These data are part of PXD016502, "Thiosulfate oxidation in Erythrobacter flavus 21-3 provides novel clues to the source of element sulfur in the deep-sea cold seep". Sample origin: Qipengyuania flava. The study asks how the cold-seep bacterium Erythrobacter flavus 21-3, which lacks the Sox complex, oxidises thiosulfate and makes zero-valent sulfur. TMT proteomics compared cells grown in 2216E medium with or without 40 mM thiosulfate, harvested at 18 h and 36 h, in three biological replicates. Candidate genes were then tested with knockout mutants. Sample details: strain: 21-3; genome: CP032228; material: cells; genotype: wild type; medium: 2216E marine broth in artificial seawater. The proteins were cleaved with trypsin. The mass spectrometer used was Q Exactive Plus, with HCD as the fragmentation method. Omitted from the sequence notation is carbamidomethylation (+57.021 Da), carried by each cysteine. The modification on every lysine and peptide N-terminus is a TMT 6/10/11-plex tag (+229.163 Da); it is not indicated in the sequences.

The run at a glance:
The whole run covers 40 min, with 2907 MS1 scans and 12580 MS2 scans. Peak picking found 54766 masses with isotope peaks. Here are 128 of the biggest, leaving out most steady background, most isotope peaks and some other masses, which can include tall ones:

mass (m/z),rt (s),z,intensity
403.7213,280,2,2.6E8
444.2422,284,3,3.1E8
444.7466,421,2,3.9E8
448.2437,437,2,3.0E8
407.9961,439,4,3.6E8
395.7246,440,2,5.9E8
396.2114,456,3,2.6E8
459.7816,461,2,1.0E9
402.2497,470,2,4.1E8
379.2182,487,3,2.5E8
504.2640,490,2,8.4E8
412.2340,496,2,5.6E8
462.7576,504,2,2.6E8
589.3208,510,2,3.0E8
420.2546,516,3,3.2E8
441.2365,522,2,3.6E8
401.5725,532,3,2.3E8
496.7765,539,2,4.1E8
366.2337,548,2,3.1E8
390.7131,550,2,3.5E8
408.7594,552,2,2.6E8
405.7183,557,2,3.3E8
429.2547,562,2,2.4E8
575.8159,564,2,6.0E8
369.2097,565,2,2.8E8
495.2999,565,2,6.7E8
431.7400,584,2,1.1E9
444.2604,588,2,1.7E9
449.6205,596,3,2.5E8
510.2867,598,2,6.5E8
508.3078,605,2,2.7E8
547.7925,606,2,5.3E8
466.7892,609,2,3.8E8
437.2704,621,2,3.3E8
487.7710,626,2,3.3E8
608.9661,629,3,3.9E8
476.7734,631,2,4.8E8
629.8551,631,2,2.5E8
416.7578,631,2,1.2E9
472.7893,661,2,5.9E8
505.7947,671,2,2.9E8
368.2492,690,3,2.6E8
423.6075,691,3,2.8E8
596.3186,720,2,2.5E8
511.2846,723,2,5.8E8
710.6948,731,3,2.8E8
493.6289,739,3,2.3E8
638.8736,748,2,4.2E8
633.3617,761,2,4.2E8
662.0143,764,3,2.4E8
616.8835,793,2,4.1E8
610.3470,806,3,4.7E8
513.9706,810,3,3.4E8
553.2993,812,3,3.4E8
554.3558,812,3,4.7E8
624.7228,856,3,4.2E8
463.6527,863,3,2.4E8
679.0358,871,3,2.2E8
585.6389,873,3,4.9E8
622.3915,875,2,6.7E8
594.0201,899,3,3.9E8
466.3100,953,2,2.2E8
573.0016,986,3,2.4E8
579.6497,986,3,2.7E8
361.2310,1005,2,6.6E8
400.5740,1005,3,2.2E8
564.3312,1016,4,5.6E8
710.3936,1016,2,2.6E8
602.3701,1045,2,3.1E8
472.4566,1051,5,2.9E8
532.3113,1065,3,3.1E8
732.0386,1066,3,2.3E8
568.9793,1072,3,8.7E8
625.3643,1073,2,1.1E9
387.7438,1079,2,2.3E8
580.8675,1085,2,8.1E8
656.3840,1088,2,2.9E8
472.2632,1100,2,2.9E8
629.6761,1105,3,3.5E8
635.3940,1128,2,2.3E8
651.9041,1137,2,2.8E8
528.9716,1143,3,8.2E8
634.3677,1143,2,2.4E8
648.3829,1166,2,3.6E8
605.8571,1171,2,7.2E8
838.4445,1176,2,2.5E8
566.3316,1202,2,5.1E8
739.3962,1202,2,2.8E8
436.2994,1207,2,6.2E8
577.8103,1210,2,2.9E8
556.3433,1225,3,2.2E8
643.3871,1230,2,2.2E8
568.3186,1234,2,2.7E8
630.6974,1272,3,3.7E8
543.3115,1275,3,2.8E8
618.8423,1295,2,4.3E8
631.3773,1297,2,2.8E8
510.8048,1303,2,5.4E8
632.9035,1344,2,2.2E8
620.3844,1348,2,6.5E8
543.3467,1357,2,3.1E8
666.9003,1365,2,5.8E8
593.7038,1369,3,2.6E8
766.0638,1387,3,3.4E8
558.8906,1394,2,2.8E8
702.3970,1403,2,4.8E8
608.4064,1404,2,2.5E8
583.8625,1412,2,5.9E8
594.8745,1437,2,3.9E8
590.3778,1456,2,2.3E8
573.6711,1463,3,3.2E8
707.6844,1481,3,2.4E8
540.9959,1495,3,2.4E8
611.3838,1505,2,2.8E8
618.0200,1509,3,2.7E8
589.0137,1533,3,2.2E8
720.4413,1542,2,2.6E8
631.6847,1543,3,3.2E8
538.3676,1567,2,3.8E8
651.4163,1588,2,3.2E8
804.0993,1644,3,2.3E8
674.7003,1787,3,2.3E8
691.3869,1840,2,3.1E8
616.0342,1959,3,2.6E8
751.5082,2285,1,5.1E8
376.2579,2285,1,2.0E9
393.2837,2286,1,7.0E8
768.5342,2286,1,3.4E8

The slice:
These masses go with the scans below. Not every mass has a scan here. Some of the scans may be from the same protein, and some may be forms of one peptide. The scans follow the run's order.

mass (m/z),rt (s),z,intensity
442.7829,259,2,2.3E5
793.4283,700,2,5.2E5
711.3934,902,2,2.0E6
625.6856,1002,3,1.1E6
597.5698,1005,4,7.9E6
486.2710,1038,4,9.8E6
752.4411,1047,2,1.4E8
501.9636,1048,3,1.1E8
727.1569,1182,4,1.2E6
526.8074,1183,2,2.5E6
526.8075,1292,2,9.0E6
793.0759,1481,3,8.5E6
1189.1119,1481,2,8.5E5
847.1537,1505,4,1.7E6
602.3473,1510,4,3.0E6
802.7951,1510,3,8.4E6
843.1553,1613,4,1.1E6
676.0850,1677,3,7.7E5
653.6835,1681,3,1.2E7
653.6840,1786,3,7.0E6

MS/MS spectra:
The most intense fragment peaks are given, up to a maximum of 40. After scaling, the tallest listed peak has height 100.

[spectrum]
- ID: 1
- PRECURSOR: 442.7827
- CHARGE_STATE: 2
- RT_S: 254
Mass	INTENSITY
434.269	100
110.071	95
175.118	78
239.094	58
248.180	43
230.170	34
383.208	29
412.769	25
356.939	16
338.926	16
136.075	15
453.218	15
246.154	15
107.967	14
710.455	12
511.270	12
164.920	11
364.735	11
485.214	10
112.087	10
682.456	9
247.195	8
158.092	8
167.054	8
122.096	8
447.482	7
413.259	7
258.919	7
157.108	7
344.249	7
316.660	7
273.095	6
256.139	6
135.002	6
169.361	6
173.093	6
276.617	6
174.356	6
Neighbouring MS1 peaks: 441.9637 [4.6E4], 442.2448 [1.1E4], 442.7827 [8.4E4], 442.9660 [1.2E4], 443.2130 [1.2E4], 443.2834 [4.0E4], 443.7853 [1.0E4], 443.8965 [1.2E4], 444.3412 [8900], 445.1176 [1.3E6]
Peaks accounted for: none made
Leading candidate: no peptide assigned

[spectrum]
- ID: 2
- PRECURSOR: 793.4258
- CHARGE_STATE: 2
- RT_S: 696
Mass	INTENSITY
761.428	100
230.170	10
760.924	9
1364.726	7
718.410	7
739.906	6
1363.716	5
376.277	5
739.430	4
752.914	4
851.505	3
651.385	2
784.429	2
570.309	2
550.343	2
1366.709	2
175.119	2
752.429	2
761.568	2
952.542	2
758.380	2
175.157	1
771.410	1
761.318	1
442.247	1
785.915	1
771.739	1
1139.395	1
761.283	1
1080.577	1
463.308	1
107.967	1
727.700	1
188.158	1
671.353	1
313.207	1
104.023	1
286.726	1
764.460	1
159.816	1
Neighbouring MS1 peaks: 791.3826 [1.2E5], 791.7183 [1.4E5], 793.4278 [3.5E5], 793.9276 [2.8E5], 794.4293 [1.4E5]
Peaks accounted for:
230.170	whole tag
376.277	y1
442.247	b2-CH4SO
463.308	y2
550.343	y3
570.309	b3-CH4SO
651.385	y4
671.353	b4-CH4SO
761.428	prec-CH4SO++
764.460	y5
784.429	prec-H2O++
851.505	y6
952.542	y7
Leading candidate: M[+15.9949]EQTSLTSSK
Match probability: 90%
Source protein: N-formylglutamate amidohydrolase (D0Y83_04795, A0A5P6N9G7, Qipengyuania flava)

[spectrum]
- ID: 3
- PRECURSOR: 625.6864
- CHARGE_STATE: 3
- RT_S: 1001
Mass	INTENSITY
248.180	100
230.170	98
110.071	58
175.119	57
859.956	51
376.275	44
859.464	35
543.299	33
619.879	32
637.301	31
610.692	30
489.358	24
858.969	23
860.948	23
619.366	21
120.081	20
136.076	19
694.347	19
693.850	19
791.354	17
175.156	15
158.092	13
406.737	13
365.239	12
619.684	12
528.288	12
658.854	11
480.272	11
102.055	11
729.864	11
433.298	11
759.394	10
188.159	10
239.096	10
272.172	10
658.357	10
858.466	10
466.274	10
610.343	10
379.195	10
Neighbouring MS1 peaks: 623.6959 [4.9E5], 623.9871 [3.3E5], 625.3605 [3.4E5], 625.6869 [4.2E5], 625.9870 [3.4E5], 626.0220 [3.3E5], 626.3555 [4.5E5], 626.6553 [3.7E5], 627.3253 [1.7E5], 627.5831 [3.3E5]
Peaks accounted for: none made
Leading candidate: unidentified

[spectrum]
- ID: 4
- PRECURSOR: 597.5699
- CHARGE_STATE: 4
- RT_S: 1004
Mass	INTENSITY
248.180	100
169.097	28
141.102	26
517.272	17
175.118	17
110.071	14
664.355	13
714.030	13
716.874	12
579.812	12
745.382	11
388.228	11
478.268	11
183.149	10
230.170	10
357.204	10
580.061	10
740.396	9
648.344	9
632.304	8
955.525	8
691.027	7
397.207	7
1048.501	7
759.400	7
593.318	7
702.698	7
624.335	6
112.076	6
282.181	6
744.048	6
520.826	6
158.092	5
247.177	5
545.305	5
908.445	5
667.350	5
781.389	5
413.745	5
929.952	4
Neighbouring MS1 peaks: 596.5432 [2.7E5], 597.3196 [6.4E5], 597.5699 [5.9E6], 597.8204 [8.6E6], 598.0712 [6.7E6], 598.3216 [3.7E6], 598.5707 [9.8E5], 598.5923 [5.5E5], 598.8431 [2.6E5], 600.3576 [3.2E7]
Peaks accounted for: none made
Leading candidate: unassigned

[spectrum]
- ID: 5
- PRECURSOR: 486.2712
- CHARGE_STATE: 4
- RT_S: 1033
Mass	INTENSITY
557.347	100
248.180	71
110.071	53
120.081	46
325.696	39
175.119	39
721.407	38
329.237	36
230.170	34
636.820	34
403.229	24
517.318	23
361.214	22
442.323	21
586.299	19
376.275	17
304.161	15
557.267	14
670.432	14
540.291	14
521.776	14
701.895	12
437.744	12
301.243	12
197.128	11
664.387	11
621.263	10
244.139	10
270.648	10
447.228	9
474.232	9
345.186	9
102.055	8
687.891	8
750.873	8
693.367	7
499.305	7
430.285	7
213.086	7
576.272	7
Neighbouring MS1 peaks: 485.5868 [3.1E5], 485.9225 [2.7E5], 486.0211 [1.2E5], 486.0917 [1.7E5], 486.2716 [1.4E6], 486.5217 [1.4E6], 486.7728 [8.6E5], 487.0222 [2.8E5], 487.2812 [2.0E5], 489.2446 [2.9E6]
Peaks accounted for: none made
Leading candidate: no reliable match

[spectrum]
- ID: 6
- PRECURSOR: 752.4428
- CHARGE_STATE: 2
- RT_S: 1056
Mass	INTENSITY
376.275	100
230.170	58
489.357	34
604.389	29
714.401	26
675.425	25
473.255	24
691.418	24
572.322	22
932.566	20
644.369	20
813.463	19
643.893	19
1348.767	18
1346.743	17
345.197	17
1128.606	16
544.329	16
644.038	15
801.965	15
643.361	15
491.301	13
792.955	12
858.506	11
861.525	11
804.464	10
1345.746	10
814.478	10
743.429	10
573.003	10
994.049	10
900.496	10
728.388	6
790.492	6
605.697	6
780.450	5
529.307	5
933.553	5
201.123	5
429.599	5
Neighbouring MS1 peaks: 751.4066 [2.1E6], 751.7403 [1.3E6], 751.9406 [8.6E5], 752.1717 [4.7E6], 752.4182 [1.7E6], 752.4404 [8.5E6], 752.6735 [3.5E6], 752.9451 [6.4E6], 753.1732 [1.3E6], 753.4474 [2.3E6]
Peaks accounted for:
201.123	int. SI
230.170	whole tag
345.197	b1
376.275	y1
473.255	b2
491.301	y2
544.329	a3
572.322	b3
604.389	y3
643.361	b4
691.418	y4
714.401	b5
743.429	prec-H2O++
790.492	y5
813.463	b6
861.525	y6
900.496	b7
932.566	y7
1128.606	b9
Leading candidate: DQVAAVSIDK
Match probability: 99%
Source protein: Insulinase family protein (D0Y83_06820, A0A5P6NAF5, Qipengyuania flava)

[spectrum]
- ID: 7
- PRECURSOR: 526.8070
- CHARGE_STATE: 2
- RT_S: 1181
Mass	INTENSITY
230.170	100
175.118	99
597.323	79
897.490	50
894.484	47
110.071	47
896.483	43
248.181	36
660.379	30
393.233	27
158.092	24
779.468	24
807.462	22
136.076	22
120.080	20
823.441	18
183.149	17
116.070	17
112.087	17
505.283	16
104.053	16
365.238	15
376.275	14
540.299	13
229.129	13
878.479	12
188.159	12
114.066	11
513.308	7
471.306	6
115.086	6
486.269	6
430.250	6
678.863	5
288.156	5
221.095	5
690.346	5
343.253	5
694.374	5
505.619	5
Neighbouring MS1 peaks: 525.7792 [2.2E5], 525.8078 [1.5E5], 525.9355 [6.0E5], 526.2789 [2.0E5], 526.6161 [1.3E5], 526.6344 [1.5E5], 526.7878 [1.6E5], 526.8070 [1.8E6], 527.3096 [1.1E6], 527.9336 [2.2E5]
Peaks accounted for:
112.087	imm(R-NH3)
120.080	imm(F)
136.076	imm(Y)
158.092	y1-NH3
175.118	y1
229.129	y2-NH3
230.170	whole tag
365.238	a1
393.233	b1
513.308	y5
540.299	b2
597.323	b3
660.379	y6
694.374	b4
779.468	a5
807.462	b5
Leading candidate: YFGPIAR
Match probability: 99%
Source protein: Insulinase family protein (D0Y83_06820, A0A5P6NAF5, Qipengyuania flava)

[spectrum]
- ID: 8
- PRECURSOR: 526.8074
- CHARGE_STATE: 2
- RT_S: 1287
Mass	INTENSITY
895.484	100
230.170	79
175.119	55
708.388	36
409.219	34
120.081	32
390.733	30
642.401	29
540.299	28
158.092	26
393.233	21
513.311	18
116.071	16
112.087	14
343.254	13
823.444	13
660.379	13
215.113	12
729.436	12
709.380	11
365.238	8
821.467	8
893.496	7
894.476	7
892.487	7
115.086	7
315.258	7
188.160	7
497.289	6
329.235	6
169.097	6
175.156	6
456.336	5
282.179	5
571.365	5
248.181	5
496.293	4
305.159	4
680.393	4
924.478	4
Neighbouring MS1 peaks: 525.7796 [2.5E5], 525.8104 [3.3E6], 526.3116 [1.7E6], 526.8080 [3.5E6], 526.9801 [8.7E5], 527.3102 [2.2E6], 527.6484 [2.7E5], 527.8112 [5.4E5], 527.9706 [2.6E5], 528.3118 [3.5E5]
Same precursor as scan 7, but 2 min later. Recurring here: that scan's b1, b2, y1, y5 and y6.
Peaks accounted for:
112.087	imm(R-NH3)
120.081	imm(F)
158.092	y1-NH3
175.119	y1
230.170	whole tag
282.179	int. PIA
365.238	a1
393.233	b1
513.311	y5
540.299	b2
660.379	y6
Leading candidate: YFGPIAR
Match probability: 75%
Also possible: none of these [25%]
Source protein: Insulinase family protein (D0Y83_06820, A0A5P6NAF5, Qipengyuania flava), if the peptide is right

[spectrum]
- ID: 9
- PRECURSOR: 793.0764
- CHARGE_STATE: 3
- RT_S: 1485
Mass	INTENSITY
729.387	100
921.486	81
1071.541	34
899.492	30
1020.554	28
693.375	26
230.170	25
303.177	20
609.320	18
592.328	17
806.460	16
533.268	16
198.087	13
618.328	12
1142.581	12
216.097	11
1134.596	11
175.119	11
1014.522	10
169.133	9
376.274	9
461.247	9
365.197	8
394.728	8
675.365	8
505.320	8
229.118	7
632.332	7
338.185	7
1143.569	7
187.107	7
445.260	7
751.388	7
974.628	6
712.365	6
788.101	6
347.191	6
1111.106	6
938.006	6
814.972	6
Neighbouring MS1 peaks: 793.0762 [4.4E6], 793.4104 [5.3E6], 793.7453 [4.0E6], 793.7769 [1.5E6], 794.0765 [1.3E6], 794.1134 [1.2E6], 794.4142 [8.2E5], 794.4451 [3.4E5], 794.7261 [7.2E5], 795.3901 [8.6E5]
Peaks accounted for:
175.119	y1
198.087	int. NT-H2O
216.097	int. NT
229.118	int. LD
230.170	whole tag
303.177	y2
365.197	y6++
445.260	b2
533.268	y4
592.328	b3
632.332	y5
675.365	b4-H2O
693.375	b4
712.365	y6-NH3
729.387	y6
806.460	b5
899.492	y8
921.486	b6
1014.522	y9
1020.554	b7
1071.541	y10
1134.596	b8
1142.581	y11
Leading candidate: TNFTLDVNTAGDGLPVTEQR
Match probability: 99%
Source protein: Pilus assembly protein CpaD (D0Y83_06900, A0A5P6NAK2, Qipengyuania flava)

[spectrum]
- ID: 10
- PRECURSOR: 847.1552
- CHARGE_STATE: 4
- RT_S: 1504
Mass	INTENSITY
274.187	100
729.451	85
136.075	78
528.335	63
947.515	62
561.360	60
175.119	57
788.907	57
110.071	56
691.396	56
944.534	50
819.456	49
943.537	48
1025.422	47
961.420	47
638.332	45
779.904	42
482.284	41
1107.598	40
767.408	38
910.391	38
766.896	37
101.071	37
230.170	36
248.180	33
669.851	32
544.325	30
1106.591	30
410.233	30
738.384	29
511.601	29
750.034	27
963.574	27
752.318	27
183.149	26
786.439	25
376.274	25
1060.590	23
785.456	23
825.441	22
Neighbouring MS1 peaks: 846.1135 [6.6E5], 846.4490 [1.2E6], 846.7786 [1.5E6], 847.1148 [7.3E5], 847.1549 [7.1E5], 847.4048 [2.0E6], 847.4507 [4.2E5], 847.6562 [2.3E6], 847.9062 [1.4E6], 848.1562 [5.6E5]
Peaks accounted for:
110.071	imm(H)
136.075	imm(Y)
175.119	y1
230.170	whole tag
274.187	y2
482.284	b7++
561.360	b3
669.851	b10++
729.451	b5
738.384	b11++
750.034	b19+++
752.318	y6
779.904	b12-H2O++
788.907	b12++
910.391	y8
961.420	y9-CH4SO
1025.422	y9
Leading candidate: ALFPAPHPYDHTPIGSMADLDSASM[+15.9949]EDVR
Match probability: 90%
Source protein: Insulinase family protein (D0Y83_06820, A0A5P6NAF5, Qipengyuania flava)
Probable second peptide in the scan: INAYQQIDQQYSAQIQQIR, charge 3, m/z 846.45; its peaks: b3 528.335, b4 691.396, y6 785.456, b5 819.456, y8 943.537, b6 947.515, b7 1060.590, y9 1106.591

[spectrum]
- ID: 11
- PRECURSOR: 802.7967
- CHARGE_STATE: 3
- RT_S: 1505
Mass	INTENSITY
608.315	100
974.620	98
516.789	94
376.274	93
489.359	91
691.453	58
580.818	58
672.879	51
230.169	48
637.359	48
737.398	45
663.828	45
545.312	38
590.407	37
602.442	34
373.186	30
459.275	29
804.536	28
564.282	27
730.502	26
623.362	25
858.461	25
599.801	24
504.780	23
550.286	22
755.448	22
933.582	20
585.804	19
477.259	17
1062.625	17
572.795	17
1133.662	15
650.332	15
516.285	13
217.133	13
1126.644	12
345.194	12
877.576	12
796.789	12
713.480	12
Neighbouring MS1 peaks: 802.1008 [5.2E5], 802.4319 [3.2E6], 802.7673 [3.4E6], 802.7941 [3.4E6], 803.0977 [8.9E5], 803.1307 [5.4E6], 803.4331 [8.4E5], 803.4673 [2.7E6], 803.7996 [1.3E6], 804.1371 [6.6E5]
Peaks accounted for:
230.169	whole tag
376.274	y1
459.275	b4++
489.359	y2
516.789	b5++
580.818	b6++
590.407	y3
637.359	b7++
672.879	b8++
691.453	y4
737.398	b9++
796.789	prec-H2O+++
804.536	y5
858.461	b11++
933.582	y6
1062.625	y7
1133.662	y8
Leading candidate: QKSDDQLAEELTTLK
Match probability: 99%
Source protein: Large ribosomal subunit protein uL29 (rpmC, A0A222ET77, Qipengyuania flava)

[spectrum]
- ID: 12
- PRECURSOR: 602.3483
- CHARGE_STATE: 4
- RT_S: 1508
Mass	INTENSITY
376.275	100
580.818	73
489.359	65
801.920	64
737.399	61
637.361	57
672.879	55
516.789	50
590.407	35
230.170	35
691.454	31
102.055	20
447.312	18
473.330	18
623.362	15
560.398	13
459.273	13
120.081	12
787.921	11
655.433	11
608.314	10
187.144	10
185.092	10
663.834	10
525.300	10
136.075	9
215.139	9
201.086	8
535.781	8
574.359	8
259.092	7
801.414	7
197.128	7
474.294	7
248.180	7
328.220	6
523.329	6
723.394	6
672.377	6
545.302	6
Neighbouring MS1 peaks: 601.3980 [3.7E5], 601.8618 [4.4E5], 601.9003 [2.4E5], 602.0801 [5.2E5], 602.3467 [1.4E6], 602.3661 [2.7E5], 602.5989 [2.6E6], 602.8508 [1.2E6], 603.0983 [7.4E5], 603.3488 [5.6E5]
Same neutral mass as scan 11, in a different charge state and at about the same time. Recurring here: scan 11's b6++, b7++, b8++, b9++, y1, y2, y3 and y4.
Peaks accounted for:
102.055	imm(E)
187.144	int. LT-CO
197.128	int. LT-H2O
201.086	int. AE
215.139	int. LT
230.170	whole tag
259.092	int. EE
376.275	y1
459.273	b4++
489.359	y2
516.789	b5++
580.818	b6++
590.407	y3
637.361	b7++
672.879	b8++
691.454	y4
737.399	b9++
801.920	b10++
Leading candidate: QKSDDQLAEELTTLK
Match probability: 99%
Source protein: Large ribosomal subunit protein uL29 (rpmC, A0A222ET77, Qipengyuania flava)

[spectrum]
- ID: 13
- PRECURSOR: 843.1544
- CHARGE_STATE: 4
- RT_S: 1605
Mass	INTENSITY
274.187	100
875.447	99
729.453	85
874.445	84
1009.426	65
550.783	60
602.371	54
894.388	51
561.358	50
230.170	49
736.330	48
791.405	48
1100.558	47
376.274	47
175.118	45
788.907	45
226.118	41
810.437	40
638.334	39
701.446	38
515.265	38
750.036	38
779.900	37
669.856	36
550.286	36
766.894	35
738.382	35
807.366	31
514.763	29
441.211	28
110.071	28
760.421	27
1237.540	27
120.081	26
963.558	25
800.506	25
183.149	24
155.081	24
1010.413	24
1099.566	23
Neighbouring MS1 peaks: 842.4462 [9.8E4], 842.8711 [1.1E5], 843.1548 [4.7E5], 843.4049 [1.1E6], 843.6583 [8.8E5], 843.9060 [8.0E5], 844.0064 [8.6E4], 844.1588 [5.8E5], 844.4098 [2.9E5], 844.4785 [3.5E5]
Compared with scan 10, this peptide measures about 16.00 Da lighter. Shared peaks include scan 10's b3, b5, b10++, b11++, b12++, b19+++, y1 and y2. Moved by the same mass: scan 10's y6 to 736.330, y8 to 894.388, y9 to 1009.426.
Peaks accounted for:
110.071	imm(H)
120.081	imm(F)
175.118	y1
230.170	whole tag
274.187	y2
561.358	b3
669.856	b10++
729.453	b5
736.330	y6
738.382	b11++
750.036	b19+++
779.900	b12-H2O++
788.907	b12++
807.366	y7
894.388	y8
963.558	b7
1009.426	y9
1237.540	y11
Leading candidate: ALFPAPHPYDHTPIGSMADLDSASMEDVR
Match probability: 99%
Source protein: Insulinase family protein (D0Y83_06820, A0A5P6NAF5, Qipengyuania flava)

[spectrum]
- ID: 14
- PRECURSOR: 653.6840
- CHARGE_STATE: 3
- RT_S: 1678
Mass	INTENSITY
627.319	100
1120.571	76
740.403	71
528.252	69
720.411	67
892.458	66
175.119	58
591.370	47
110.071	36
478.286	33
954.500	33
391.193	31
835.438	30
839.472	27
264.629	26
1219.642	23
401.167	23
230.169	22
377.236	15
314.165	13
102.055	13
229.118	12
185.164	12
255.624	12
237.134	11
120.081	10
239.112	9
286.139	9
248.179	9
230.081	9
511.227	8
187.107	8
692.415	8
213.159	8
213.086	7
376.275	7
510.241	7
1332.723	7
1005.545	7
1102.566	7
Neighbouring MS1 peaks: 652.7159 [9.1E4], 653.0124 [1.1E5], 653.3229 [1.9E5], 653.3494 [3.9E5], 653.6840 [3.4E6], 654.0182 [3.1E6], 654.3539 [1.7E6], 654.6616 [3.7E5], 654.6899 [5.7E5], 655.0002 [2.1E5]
Peaks accounted for:
102.055	imm(E)
110.071	imm(H)
120.081	imm(F)
175.119	y1
185.164	int. VI-CO
213.159	int. VI
229.118	int. LD
230.169	whole tag
237.134	int. VH
239.112	int. HT
255.624	y4-H2O++
264.629	y4++
286.139	int. N[+0.9840]GL
314.165	y5++
377.236	b1
391.193	y3
401.167	int. N[+0.9840]GLD
478.286	b2
510.241	y4-H2O
511.227	y4-NH3
528.252	y4
591.370	b3
627.319	y5
692.415	a4
720.411	b4
740.403	y6
835.438	b5
839.472	y7
892.458	b6
954.500	y8
1005.545	b7
1102.566	b8-H2O
1120.571	b8
1219.642	b9
1332.723	b10
Leading candidate: FTLEN[+0.9840]GLDVIVHTDR
Match probability: 99%
Source protein: Insulinase family protein (D0Y83_06820, A0A5P6NAF5, Qipengyuania flava)

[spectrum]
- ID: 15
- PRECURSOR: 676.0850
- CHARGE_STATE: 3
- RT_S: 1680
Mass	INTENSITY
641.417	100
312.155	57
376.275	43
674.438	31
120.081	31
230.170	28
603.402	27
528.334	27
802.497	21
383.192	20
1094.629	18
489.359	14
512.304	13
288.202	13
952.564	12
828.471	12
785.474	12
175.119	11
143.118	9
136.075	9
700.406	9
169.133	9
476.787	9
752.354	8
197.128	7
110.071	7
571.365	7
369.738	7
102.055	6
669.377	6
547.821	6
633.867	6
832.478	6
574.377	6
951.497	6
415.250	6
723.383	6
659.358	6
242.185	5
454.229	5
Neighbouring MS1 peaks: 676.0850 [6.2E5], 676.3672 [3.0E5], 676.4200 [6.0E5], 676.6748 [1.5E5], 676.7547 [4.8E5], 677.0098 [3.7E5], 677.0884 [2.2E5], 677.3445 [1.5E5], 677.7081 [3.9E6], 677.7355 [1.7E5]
Peaks accounted for: none made
Leading candidate: no reliable match

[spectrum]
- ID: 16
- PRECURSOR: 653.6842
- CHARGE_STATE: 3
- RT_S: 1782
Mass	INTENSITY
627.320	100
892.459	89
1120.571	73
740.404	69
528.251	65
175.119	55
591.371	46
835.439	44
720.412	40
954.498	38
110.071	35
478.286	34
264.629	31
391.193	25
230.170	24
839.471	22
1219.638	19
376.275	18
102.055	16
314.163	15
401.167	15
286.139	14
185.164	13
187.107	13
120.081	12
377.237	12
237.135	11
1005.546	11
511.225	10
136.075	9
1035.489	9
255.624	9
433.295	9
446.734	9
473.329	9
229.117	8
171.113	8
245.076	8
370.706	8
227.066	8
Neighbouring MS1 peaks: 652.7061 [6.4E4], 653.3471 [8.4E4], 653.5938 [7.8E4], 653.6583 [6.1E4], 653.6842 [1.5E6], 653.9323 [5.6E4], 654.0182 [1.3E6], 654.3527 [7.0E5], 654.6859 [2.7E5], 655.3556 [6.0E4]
Same precursor as scan 14, but 2 min later. Recurring here: that scan's y3, y4, y4++, y5, y5++, y6, y7 and y8.
Peaks accounted for:
102.055	imm(E)
110.071	imm(H)
120.081	imm(F)
171.113	int. GL
175.119	y1
227.066	int. EN[+0.9840]-H2O
229.117	int. LD
230.170	whole tag
237.135	int. VH
245.076	int. EN[+0.9840]
255.624	y4-H2O++
264.629	y4++
286.139	int. N[+0.9840]GL
314.163	y5++
370.706	y6++
377.237	b1
391.193	y3
401.167	int. N[+0.9840]GLD
478.286	b2
511.225	y4-NH3
528.251	y4
591.371	b3
627.320	y5
720.412	b4
740.404	y6
835.439	b5
839.471	y7
892.459	b6
954.498	y8
1005.546	b7
1120.571	b8
1219.638	b9
Leading candidate: FTLEN[+0.9840]GLDVIVHTDR
Match probability: 99%
Source protein: Insulinase family protein (D0Y83_06820, A0A5P6NAF5, Qipengyuania flava)

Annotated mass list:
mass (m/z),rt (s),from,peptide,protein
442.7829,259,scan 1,no label,-
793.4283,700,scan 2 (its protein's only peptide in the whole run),M[+15.9949]EQTSLTSSK,N-formylglutamate amidohydrolase (A0A5P6N9G7) (rests on one peptide)
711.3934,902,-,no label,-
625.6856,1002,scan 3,no label,-
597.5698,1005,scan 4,no label,-
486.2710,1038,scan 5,no label,-
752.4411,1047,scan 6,DQVAAVSIDK,Insulinase family protein (A0A5P6NAF5)
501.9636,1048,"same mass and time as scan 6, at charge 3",DQVAAVSIDK,Insulinase family protein (A0A5P6NAF5)
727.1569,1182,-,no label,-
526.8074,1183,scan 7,YFGPIAR,Insulinase family protein (A0A5P6NAF5)
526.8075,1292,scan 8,YFGPIAR (uncertain),"Insulinase family protein (A0A5P6NAF5), if the peptide is right"
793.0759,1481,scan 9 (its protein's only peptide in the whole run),TNFTLDVNTAGDGLPVTEQR,Pilus assembly protein CpaD (A0A5P6NAK2) (rests on one peptide)
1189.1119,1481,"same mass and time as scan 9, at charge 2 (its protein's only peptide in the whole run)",TNFTLDVNTAGDGLPVTEQR,Pilus assembly protein CpaD (A0A5P6NAK2) (rests on one peptide)
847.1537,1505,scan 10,ALFPAPHPYDHTPIGSMADLDSASM[+15.9949]EDVR,Insulinase family protein (A0A5P6NAF5)
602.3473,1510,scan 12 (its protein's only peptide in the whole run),QKSDDQLAEELTTLK,rpmC (rests on one peptide)
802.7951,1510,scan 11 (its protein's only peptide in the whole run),QKSDDQLAEELTTLK,rpmC (rests on one peptide)
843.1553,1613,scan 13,ALFPAPHPYDHTPIGSMADLDSASMEDVR,Insulinase family protein (A0A5P6NAF5)
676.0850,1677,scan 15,no label,-
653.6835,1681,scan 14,FTLEN[+0.9840]GLDVIVHTDR,Insulinase family protein (A0A5P6NAF5)
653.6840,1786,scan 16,FTLEN[+0.9840]GLDVIVHTDR,Insulinase family protein (A0A5P6NAF5)

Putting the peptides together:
- Scans 6, 7, 10, 13, 14 and 16: 4 peptides of Insulinase family protein (D0Y83_06820, A0A5P6NAF5, Qipengyuania flava). These scans cover residues 57-71, 199-227, 259-265 and 289-298 of its 951 residues. Scan 8 may belong here too.